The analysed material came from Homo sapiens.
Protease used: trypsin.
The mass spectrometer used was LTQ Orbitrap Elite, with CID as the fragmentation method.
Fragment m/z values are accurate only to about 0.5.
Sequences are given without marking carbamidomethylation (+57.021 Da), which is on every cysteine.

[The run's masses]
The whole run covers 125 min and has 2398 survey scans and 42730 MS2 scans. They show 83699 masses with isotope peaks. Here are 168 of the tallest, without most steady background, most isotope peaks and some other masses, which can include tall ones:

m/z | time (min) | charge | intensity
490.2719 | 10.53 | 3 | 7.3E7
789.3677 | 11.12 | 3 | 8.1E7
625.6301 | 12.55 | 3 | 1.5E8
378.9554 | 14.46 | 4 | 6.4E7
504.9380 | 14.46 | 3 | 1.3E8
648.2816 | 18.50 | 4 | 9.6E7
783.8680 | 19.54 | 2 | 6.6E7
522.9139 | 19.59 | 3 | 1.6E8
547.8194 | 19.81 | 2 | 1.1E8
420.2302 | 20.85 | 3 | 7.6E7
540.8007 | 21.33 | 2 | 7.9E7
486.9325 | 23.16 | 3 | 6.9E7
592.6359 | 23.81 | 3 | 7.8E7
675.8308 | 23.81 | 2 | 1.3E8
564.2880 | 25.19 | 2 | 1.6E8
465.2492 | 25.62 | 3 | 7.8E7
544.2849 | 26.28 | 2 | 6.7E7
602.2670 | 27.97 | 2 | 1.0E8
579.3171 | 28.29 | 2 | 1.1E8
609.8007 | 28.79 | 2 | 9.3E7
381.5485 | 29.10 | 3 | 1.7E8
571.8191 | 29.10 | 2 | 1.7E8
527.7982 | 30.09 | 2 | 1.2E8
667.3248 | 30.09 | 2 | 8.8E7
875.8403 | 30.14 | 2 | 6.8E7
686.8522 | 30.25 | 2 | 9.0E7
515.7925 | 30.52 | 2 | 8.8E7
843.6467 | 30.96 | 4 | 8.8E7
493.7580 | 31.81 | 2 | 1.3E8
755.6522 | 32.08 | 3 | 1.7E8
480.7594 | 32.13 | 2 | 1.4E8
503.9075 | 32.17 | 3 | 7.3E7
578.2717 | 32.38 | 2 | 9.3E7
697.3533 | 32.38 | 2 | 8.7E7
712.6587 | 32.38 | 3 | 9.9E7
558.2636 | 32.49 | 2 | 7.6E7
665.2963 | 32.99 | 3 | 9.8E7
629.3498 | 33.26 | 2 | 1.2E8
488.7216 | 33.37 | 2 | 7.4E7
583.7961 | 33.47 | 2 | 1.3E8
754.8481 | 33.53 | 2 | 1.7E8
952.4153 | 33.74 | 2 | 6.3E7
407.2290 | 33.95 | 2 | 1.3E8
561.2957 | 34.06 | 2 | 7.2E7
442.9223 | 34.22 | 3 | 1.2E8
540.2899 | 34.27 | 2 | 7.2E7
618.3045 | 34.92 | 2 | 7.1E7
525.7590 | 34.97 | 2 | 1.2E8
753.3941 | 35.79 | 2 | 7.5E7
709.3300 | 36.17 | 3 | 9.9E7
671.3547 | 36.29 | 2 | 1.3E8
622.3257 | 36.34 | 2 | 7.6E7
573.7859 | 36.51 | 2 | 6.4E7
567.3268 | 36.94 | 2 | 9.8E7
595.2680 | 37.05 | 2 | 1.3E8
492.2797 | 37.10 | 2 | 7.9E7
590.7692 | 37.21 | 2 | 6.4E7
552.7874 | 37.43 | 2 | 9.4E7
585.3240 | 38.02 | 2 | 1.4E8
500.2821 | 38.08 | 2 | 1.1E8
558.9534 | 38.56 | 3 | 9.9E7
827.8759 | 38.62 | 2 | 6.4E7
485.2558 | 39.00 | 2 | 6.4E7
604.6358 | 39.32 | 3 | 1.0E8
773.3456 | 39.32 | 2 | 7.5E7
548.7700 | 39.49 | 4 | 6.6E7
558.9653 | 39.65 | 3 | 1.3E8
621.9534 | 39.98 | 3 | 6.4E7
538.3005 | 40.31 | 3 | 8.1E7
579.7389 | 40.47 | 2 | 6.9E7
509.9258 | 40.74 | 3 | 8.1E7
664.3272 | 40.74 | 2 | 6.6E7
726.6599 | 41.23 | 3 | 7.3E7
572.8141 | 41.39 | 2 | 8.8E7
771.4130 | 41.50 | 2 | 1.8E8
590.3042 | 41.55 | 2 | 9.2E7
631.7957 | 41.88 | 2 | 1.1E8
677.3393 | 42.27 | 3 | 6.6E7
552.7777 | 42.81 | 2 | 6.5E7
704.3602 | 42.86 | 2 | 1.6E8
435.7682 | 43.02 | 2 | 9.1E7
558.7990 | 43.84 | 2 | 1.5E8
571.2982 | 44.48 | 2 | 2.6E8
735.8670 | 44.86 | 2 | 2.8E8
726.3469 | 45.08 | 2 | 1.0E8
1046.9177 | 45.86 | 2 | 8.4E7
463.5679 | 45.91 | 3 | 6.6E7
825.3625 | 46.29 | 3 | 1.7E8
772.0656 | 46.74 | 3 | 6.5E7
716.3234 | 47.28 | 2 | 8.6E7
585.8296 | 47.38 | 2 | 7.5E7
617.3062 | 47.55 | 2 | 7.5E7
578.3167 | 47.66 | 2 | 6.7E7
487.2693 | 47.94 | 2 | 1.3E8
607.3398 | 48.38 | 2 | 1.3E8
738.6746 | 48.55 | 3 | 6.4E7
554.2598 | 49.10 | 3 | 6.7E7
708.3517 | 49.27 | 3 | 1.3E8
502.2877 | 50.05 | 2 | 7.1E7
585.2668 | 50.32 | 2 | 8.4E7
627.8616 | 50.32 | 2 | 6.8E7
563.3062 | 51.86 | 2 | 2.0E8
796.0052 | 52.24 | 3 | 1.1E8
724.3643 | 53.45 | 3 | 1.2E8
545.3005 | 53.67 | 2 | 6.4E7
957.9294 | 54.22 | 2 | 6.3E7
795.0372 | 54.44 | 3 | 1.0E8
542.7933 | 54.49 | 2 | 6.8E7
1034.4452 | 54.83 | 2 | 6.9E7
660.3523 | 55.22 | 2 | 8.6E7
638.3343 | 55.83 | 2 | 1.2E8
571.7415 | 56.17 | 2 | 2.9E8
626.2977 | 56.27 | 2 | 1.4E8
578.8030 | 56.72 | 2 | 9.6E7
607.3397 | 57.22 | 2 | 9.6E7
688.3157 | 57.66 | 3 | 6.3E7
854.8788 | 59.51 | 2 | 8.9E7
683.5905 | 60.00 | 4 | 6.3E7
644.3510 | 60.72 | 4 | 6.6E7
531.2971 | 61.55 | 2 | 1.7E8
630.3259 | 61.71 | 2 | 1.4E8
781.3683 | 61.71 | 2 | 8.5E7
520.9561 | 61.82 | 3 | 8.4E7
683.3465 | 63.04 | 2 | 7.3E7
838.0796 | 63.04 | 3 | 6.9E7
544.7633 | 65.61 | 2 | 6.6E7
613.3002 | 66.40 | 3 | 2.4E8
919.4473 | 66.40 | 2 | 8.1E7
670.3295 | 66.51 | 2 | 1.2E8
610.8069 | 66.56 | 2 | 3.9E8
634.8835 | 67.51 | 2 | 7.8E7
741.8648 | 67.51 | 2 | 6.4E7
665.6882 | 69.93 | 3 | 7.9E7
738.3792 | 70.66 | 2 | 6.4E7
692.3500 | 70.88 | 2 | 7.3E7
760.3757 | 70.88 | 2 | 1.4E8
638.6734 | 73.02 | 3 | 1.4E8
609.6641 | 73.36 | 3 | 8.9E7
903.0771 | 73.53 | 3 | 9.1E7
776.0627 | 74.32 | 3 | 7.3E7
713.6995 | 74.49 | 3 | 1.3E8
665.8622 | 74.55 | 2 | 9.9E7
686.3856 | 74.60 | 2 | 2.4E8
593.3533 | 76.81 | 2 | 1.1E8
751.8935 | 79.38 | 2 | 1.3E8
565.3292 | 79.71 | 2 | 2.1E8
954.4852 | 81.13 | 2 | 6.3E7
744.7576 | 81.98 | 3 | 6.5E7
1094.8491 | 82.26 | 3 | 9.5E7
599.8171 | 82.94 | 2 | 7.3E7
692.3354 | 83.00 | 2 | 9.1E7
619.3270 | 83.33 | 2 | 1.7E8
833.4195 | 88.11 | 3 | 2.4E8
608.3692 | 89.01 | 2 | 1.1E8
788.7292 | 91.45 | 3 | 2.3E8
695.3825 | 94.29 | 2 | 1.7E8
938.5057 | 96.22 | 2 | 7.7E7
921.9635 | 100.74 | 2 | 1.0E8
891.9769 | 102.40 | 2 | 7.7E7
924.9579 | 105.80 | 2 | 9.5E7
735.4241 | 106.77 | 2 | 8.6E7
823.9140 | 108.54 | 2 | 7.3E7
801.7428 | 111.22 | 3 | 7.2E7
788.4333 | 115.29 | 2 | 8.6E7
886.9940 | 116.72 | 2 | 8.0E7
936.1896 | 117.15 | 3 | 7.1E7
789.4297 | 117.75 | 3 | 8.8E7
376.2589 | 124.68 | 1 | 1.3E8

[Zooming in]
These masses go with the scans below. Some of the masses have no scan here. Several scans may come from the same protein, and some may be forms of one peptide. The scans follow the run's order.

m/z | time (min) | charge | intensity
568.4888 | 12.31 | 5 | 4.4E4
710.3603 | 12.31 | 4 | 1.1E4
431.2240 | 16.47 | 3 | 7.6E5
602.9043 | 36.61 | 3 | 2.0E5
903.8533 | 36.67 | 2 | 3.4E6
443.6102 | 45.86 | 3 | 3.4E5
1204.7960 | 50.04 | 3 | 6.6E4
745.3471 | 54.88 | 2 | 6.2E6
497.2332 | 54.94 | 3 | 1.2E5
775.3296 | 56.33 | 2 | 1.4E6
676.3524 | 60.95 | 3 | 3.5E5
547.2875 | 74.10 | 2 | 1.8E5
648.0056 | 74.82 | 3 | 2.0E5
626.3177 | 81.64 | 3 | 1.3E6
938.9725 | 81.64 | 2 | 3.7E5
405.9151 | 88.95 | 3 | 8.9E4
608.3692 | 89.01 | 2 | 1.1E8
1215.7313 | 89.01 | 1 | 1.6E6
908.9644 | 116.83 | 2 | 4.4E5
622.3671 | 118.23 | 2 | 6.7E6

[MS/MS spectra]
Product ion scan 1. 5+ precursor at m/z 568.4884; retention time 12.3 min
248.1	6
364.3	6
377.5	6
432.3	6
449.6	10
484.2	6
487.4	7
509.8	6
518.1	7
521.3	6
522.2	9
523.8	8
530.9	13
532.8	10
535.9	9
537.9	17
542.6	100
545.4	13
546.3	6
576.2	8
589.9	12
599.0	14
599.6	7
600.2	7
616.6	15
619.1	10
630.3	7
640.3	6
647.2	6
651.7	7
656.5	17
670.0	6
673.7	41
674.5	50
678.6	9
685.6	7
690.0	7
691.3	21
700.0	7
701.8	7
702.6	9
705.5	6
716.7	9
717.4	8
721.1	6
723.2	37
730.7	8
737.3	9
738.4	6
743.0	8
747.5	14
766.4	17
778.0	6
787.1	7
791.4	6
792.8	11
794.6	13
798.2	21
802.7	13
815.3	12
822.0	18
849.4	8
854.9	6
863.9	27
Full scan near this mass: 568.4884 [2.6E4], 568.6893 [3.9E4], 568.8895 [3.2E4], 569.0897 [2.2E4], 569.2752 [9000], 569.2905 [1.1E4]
Marked peaks: y9++ at 545.4, y13++ at 766.4, y14++ +P at 815.3, y15++ +P at 863.9, y19+++ at 723.2, y21+++ +PE at 798.2, y22+++ +A at 822.0, b15+++ at 530.9
Putative peptide: KCSAPEPSQKPPGKPCPGLAYEQRR
Probability: 0.90
Also possible: -
Source protein: Properdin (CFP, P27918)

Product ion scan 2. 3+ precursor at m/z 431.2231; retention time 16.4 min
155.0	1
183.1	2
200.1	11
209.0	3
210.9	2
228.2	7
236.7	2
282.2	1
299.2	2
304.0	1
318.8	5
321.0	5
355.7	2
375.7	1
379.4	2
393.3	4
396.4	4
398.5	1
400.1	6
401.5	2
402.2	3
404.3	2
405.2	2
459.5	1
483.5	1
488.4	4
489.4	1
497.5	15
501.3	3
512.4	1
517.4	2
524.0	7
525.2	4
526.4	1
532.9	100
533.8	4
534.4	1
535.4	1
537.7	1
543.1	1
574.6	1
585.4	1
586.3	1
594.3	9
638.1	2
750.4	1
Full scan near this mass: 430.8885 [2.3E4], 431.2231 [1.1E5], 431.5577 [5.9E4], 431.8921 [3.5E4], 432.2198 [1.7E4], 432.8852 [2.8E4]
Marked peaks: y3 +VMR at 405.2, y9++ at 497.5, y10++ +A at 532.9, b2 +VQ at 228.2, y9-H2O++ at 488.4, y10-H2O++ at 524.0, a2 at 200.1
Putative peptide: VQAVGGSCKVMR
Probability: 0.65
Also possible: -
Source protein: Cilia- and flagella-associated protein 46 (CFAP46, Q8IYW2), if the peptide is right

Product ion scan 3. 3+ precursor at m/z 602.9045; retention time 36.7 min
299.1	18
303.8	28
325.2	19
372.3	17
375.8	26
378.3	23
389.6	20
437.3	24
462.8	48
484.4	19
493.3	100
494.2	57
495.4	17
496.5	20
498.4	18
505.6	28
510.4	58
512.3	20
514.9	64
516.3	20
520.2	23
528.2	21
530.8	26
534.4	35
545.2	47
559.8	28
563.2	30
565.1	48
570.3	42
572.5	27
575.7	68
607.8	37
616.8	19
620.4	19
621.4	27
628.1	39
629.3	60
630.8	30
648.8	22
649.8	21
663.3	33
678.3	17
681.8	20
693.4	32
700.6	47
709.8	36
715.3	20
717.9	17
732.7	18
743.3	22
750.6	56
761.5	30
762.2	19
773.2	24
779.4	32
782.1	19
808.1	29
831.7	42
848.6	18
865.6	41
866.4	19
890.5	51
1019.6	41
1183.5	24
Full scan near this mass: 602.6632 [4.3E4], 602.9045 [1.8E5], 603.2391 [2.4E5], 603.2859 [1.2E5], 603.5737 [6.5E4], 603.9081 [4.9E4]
Marked peaks: y3 +ACK at 378.3, y4 +D at 493.3, y5++ +I at 303.8, y6 +S at 693.4, y7 +G at 750.6, y7++ at 375.8, y9++ +YD at 514.9, y12++ +AGT at 629.3, y13++ +C at 709.8, b6 at 678.3, b7 +T at 779.4, b13++ at 715.3, y12-H2O++ at 620.4, b8-H2O++ at 462.8, b11-H2O at 1183.5, b12-H2O++ at 648.8
Putative peptide: EMECAGTYDGSIDACK
Probability: 0.99
Also possible: -
Source protein: Complement factor I (CFI, P05156)

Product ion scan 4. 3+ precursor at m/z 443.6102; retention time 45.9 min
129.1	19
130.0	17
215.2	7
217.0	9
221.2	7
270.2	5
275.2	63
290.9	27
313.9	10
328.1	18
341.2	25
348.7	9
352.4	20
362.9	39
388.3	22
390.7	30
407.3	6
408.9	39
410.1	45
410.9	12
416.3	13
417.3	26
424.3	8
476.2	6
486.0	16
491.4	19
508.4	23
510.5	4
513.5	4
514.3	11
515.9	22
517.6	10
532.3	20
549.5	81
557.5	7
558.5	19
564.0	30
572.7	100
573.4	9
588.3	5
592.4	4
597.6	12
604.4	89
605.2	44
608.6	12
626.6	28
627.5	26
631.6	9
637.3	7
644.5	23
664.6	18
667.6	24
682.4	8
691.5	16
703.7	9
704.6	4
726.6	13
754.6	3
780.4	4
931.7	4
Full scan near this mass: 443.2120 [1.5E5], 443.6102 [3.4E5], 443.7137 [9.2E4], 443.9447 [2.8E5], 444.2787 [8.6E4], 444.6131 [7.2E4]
Marked peaks: y2 +KK at 275.2, y3 +L at 388.3, y4 +E at 517.6, y5 +S at 604.4, y6++ +V at 352.4, y7++ +L at 408.9, y8 +D at 931.7, y9++ +V at 515.9, y10++ +I at 572.7, b5 at 513.5, b6 +L at 626.6, b6++ at 313.9, y1-H2O at 129.1, y5 isotope at 605.2
Putative peptide: GKIVDLVSELKK
Probability: 0.99
Also possible: -
Source protein: Kallistatin (SERPINA4, P29622)

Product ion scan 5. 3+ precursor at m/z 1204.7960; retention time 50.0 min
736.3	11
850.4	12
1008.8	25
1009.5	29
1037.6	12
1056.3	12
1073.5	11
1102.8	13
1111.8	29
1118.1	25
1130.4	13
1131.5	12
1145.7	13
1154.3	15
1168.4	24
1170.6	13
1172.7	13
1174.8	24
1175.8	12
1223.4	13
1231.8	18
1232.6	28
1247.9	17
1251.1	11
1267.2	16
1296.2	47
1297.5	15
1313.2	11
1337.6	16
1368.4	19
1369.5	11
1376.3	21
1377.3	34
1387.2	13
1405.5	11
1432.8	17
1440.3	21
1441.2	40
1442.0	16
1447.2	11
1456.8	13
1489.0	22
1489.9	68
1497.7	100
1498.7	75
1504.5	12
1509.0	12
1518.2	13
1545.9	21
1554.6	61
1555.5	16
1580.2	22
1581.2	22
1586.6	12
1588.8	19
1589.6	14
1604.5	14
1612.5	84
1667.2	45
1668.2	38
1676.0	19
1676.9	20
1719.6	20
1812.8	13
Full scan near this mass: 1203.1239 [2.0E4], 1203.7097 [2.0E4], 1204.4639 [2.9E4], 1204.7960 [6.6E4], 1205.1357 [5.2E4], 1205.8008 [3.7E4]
Marked peaks: y6 at 736.3, y7 +N at 850.4, y11 at 1456.8, y15++ at 1008.8, y16++ +E at 1073.5, y17++ +N at 1130.4, y19++ +TT at 1231.8, y20++ +E at 1296.2, y21++ +C at 1376.3, y23++ +N[+0.9840]E at 1497.7, y24++ +I at 1554.6, y25++ +D at 1612.5, y26++ +Q at 1676.0, b27++ at 1719.6, y26-H2O++ at 1667.2, b24-H2O++ at 1580.2
Putative peptide: TCQDIN[+0.9840]ECETTNECREDEMCWNYHGGFR
Probability: 0.50
Also possible: TCQDINECETTN[+0.9840]ECREDEMCWNYHGGFR 0.30
Source protein: EGF-containing fibulin-like extracellular matrix protein 1 (EFEMP1, Q12805), if the peptide is right

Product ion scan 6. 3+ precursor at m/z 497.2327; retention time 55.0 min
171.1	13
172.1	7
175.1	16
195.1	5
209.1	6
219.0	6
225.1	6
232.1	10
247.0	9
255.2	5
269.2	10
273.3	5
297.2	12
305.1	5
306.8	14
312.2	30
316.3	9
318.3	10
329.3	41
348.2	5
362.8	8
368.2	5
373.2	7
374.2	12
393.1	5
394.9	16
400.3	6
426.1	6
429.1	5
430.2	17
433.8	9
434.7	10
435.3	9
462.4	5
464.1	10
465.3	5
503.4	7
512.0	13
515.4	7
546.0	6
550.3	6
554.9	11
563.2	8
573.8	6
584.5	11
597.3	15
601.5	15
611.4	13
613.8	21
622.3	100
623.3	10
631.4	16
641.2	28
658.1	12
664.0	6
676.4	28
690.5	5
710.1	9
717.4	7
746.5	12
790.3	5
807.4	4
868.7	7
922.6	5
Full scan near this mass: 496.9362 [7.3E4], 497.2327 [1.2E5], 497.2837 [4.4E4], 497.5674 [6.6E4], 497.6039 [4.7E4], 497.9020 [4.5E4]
Marked peaks: y4 at 503.4, y10++ at 573.8, y11++ +P at 622.3, b2 +DM at 247.0, b7 at 746.5, b8++ or y7++ at 430.2, y5 or b6 at 631.4
Putative peptide: DMPASEDLQDLQK
Probability: 0.99
Also possible: -
Source protein: Selenoprotein P (SELENOP, P49908)

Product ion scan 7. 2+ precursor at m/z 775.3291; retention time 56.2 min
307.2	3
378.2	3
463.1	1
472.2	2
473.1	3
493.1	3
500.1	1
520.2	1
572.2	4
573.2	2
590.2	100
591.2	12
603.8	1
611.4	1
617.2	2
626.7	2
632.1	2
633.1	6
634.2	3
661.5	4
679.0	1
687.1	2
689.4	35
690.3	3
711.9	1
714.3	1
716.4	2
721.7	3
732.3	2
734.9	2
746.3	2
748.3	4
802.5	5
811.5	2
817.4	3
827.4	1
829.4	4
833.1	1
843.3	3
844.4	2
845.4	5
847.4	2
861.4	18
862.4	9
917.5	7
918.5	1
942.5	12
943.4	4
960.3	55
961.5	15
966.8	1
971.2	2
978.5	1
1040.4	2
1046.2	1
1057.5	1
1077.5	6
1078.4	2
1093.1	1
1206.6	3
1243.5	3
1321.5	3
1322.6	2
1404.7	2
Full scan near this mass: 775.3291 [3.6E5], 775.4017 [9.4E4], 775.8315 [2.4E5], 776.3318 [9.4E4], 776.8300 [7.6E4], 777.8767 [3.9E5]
Marked peaks: y2 +CK at 307.2, y3 +A at 378.2, y4 +D at 493.1, y5 +P at 590.2, y6 +V at 689.4, y7 +I at 802.5, y8 +D at 917.5, y9 +C at 1077.5, y10 +E at 1206.6, y11 +D at 1321.5, b4 at 473.1, b5 +C at 633.1, b6 +D at 748.3, b7 +I at 861.4, b8 +V at 960.3, b11 +PDA at 1243.5, y5-H2O at 572.2, b7-H2O at 843.3, b8-H2O at 942.5, y5 isotope at 591.2, b5 isotope at 634.2, y6 isotope at 690.3, b7-H2O isotope at 844.4, b7 isotope at 862.4, y8 isotope at 918.5, b8-H2O isotope at 943.4, b8 isotope at 961.5, y9 isotope at 1078.4, y11 isotope at 1322.6
Putative peptide: DIDECDIVPDACK
Probability: 0.99
Also possible: -
Source protein: EGF-containing fibulin-like extracellular matrix protein 1 (EFEMP1, Q12805)

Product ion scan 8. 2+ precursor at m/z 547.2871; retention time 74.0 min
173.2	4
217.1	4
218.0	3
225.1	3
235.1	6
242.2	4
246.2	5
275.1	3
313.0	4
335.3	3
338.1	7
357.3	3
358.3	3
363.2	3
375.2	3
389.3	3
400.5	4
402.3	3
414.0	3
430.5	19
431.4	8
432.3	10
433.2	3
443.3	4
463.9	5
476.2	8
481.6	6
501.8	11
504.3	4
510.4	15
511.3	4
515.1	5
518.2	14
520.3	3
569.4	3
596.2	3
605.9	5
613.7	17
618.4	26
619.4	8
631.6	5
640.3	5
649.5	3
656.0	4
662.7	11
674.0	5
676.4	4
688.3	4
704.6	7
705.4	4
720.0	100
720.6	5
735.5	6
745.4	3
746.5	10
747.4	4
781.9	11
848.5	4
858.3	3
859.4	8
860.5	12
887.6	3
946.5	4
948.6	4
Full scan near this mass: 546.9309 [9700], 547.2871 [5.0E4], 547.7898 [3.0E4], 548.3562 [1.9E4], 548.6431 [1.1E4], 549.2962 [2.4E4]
Marked peaks: y2 +VK at 246.2, y3 +E at 375.2, y4 +G at 432.3, y5 +W at 618.4, y6 +Q at 746.5, y7 +L at 859.4, y7++ at 430.5, y8 +S at 946.5, b2 +FS at 235.1, b4 +LQ at 476.2, b7 +WGE at 848.5, y3-H2O at 357.3, b2-H2O at 217.1, y4 isotope at 433.2, y5 isotope at 619.4, y6 isotope at 747.4
Putative peptide: FSLQWGEVK
Probability: 0.99
Also possible: -
Source protein: Complement factor I (CFI, P05156)

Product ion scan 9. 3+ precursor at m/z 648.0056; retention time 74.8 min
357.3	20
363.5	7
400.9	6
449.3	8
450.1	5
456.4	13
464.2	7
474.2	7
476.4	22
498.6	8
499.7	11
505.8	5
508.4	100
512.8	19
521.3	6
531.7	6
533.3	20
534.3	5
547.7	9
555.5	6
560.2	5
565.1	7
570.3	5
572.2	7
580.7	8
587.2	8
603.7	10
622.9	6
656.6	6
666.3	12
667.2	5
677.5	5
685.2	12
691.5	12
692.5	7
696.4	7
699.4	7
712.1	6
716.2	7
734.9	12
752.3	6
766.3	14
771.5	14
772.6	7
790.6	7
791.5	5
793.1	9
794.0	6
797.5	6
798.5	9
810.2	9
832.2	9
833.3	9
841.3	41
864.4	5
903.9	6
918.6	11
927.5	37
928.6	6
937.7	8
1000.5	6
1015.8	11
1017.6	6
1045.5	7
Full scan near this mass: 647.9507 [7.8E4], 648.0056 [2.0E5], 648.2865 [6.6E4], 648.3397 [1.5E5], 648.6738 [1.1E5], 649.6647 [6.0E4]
Marked peaks: y3 +PLK at 357.3, y4 +V at 456.4, y5 +V at 555.5, y6 +T at 656.6, y7 +S[+27.9949] at 771.5, y8 +F at 918.6, y9 +P at 1015.8, y9++ at 508.4, y10++ +L at 565.1, y15++ at 841.3, b6 at 699.4, b8 +DL at 927.5, b9++ +P at 512.8, y15-H2O++ at 832.2, b13-H2O++ at 734.9, y7 isotope at 772.6, b8 isotope at 928.6
Putative peptide: TCPKPDDLPFS[+27.9949]TVVPLK
Probability: 0.65
Also possible: TCPKPDDLPFST[+27.9949]VVPLK 0.25
Source protein: Beta-2-glycoprotein 1 (APOH, P02749)

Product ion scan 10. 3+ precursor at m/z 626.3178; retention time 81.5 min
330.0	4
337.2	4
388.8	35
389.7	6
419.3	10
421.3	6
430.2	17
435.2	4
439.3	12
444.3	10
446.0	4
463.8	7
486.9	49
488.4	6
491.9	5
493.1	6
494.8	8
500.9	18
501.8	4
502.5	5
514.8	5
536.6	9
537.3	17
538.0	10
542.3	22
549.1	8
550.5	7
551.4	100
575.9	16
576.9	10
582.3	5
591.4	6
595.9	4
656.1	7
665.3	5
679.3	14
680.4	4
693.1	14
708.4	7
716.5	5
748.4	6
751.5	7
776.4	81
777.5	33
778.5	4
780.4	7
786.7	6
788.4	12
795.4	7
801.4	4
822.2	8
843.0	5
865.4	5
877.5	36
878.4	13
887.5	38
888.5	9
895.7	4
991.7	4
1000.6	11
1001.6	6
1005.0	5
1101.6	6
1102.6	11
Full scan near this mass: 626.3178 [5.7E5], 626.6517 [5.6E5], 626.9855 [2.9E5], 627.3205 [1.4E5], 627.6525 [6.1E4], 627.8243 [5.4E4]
Marked peaks: y3 +LMR at 419.3, y5 +EM at 679.3, y6 +P at 776.4, y6++ at 388.8, y7 +T at 877.5, y7++ at 439.3, y13++ at 795.4, b6 at 788.4, b7 +V at 887.5, b7++ at 444.3, b8 +L at 1000.6, b8++ at 500.9, b9 +T at 1101.6, b9++ at 551.4, y8-H2O++ at 486.9, y9-H2O++ at 536.6, b9-H2O++ at 542.3, y5 isotope at 680.4, y6 isotope at 777.5, y7 isotope at 878.4, b7 isotope at 888.5, b8 isotope at 1001.6
Putative peptide: MREIEEVLTPEMLMR
Probability: 0.99
Also possible: -
Source protein: Kallistatin (SERPINA4, P29622)

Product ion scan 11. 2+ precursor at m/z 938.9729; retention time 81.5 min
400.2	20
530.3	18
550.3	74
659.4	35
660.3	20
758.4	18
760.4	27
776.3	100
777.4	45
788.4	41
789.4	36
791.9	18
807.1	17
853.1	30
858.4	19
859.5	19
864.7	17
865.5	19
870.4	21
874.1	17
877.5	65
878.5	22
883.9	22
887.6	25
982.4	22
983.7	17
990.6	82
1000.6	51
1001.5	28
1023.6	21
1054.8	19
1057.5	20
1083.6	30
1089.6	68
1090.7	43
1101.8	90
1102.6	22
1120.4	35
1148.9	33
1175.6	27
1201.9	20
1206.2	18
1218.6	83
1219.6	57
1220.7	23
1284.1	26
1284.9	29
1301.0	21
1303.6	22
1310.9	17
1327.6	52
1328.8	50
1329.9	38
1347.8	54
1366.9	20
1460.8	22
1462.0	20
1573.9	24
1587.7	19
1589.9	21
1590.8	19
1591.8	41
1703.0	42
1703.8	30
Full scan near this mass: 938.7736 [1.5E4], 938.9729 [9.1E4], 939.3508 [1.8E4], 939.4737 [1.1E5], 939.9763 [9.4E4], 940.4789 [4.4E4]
Same neutral mass as scan 10, in a different charge state and at about the same time. The peaks in common include that scan's b6, b7, b8, b9, y6 and y7.
Marked peaks: y4 at 550.3, y6 +PE at 776.3, y7 +T at 877.5, y8 +L at 990.6, y9 +V at 1089.6, y10 +E at 1218.6, y11 +E at 1347.8, y12 +I at 1460.8, y13 +E at 1589.9, b4 at 530.3, b5 +E at 659.4, b6 +E at 788.4, b7 +V at 887.6, b8 +L at 1000.6, b9 +T at 1101.8, b11 +PE at 1327.6, b14 +MLM at 1703.0, y6-H2O at 758.4, y14-H2O++ at 864.7, b3-NH3 at 400.2, b7-NH3 at 870.4, b9-H2O at 1083.6, a6 at 760.4, y6 isotope at 777.4, y7 isotope at 878.5, b8 isotope at 1001.5, y9 isotope at 1090.7, b9 isotope at 1102.6, y10 isotope at 1219.6, b11 isotope at 1328.8, y12 isotope at 1462.0, y13 isotope at 1590.8, b14 isotope at 1703.8
Putative peptide: MREIEEVLTPEMLMR
Probability: 0.99
Also possible: -
Source protein: Kallistatin (SERPINA4, P29622)

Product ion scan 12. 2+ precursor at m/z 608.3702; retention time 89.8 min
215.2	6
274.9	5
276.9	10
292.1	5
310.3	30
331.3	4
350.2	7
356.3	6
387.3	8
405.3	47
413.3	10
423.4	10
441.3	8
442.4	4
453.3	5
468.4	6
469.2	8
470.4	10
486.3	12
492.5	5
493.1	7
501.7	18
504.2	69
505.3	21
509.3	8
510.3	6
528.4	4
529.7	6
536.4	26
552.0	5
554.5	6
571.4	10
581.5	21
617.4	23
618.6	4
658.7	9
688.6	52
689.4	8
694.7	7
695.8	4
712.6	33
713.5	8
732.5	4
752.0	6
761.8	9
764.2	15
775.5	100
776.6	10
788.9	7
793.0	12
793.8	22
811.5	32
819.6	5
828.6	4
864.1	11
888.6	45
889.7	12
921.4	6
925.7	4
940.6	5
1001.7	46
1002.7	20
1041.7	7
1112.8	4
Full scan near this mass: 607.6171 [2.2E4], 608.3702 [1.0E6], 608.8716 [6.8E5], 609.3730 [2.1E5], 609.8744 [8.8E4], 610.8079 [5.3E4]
Marked peaks: y3 +ETR at 405.3, y4 +V at 504.2, y5 +L at 617.4, y6 +A at 688.6, y7 +S at 775.5, y8 +L at 888.6, y9 +L at 1001.7, y10++ +T at 552.0, b2 +IT at 215.2, b4 +LL at 441.3, b5 +S at 528.4, b7 +AL at 712.6, b8 +V at 811.5, b9 +E at 940.6, b10 +T at 1041.7, y3-H2O at 387.3, y4-H2O at 486.3, b3-H2O at 310.3, b4-H2O at 423.4, b6-H2O at 581.5, a4 at 413.3, a6 at 571.4, y4 isotope at 505.3, y5 isotope at 618.6, b7 isotope at 713.5, y7 isotope at 776.6, y8 isotope at 889.7, y9 isotope at 1002.7
Putative peptide: ITLLSALVETR
Probability: 0.99
Also possible: -
Source protein: Alpha-1-antichymotrypsin (SERPINA3, P01011)

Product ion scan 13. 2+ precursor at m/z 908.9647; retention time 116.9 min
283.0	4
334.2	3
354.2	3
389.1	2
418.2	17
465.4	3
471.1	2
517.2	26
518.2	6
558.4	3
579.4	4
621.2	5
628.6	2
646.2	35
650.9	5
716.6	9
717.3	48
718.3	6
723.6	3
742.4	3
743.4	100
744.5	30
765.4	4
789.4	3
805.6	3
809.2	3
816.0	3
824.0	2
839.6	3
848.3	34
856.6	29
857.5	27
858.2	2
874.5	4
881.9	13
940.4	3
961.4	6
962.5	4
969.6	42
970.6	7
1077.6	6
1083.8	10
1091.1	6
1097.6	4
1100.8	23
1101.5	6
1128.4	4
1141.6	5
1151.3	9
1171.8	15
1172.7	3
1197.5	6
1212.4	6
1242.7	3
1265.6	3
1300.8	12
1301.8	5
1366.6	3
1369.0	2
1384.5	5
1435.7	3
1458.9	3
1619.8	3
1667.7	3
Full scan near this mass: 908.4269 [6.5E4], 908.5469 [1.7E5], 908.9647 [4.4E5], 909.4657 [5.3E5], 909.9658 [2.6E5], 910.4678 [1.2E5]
Marked peaks: y6 at 743.4, y7 +L at 856.6, y8 +L at 969.6, y9 +M at 1100.8, y10 +A at 1171.8, y11 +E at 1300.8, b3 +[+27.9949]-MEE at 418.2, b5 +VE at 646.2, b6 +A at 717.3, b7 +M at 848.3, b8 +L at 961.4, y7-NH3 at 839.6, y9-NH3 at 1083.8, b4 or y4 at 517.2, b6 isotope at 718.3, y6 isotope at 744.5, b8 isotope at 962.5, y8 isotope at 970.6, y10 isotope at 1172.7, y11 isotope at 1301.8
Putative peptide: [+27.9949]-MEEVEAMLLPETLKR
Probability: 0.90
Also possible: -
Source protein: Alpha-1-antichymotrypsin (SERPINA3, P01011)

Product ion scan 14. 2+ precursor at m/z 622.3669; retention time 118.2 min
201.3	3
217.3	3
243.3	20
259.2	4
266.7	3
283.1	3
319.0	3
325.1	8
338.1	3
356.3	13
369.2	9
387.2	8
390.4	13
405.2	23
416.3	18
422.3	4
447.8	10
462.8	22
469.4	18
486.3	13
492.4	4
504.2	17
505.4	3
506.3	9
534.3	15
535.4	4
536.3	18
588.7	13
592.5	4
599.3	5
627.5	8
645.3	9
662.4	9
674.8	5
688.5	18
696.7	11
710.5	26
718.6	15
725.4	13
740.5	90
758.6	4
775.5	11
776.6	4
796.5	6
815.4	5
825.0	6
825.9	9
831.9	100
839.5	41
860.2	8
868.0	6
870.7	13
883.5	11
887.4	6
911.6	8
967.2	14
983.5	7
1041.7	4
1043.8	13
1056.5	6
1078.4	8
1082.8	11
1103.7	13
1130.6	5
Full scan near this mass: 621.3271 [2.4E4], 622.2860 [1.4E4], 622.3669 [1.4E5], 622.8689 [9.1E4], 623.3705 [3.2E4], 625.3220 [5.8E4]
Relative to scan 12, the neutral mass is about 27.99 Da heavier. The peaks in common include scan 12's y3, y4, y6 and y7. Shifted by that mass: that scan's b2 to 243.3, b4 to 469.4, b7 to 740.5, b8 to 839.5.
Marked peaks: y3 +ETR at 405.2, y4 +V at 504.2, y6 +AL at 688.5, y7 +S at 775.5, b2 +[+27.9949]-IT at 243.3, b3 +L at 356.3, b4 +L at 469.4, b6 +SA at 627.5, b7 +L at 740.5, b8 +V at 839.5, y2-NH3 at 259.2, y3-H2O at 387.2, y4-H2O at 486.3, y7-NH3 at 758.6, a10 at 1041.7, y7 isotope at 776.6
Putative peptide: [+27.9949]-ITLLSALVETR
Probability: 0.90
Also possible: -
Source protein: Alpha-1-antichymotrypsin (SERPINA3, P01011)

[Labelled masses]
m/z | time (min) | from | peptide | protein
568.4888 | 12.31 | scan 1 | KCSAPEPSQKPPGKPCPGLAYEQRR | CFP
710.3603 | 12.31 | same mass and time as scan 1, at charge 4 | KCSAPEPSQKPPGKPCPGLAYEQRR | CFP
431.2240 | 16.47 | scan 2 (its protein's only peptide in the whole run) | VQAVGGSCKVMR (uncertain) | CFAP46, if the peptide is right (rests on one peptide)
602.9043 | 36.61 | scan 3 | EMECAGTYDGSIDACK | CFI
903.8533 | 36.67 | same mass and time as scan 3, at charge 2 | EMECAGTYDGSIDACK | CFI
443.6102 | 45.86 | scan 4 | GKIVDLVSELKK | SERPINA4
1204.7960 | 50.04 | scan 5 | TCQDIN[+0.9840]ECETTNECREDEMCWNYHGGFR (only a guess) | EFEMP1, if the peptide is right
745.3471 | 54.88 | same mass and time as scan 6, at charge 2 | DMPASEDLQDLQK | SELENOP
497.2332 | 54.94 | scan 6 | DMPASEDLQDLQK | SELENOP
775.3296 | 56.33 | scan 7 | DIDECDIVPDACK | EFEMP1
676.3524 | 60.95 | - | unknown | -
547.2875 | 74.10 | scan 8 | FSLQWGEVK | CFI
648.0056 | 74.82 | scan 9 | TCPKPDDLPFS[+27.9949]TVVPLK (site uncertain) | APOH
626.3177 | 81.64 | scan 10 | MREIEEVLTPEMLMR | SERPINA4
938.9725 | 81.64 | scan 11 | MREIEEVLTPEMLMR | SERPINA4
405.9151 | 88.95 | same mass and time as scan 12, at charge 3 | ITLLSALVETR | SERPINA3
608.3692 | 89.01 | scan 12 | ITLLSALVETR | SERPINA3
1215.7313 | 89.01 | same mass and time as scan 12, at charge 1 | ITLLSALVETR | SERPINA3
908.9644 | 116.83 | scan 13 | [+27.9949]-MEEVEAMLLPETLKR | SERPINA3
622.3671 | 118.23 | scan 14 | [+27.9949]-ITLLSALVETR | SERPINA3

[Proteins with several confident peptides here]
- Scans 3 and 8: 2 peptides of Complement factor I (CFI, P05156). These scans cover residues 482-490 and 507-522 of its 583 residues.
- Scans 4, 10 and 11: 2 peptides of Kallistatin (SERPINA4, P29622). These scans cover residues 192-203 and 286-300 of its 427 residues.
- Scans 12, 13 and 14: 2 peptides of Alpha-1-antichymotrypsin (SERPINA3, P01011). These scans cover residues 284-298 and 380-390 of its 423 residues.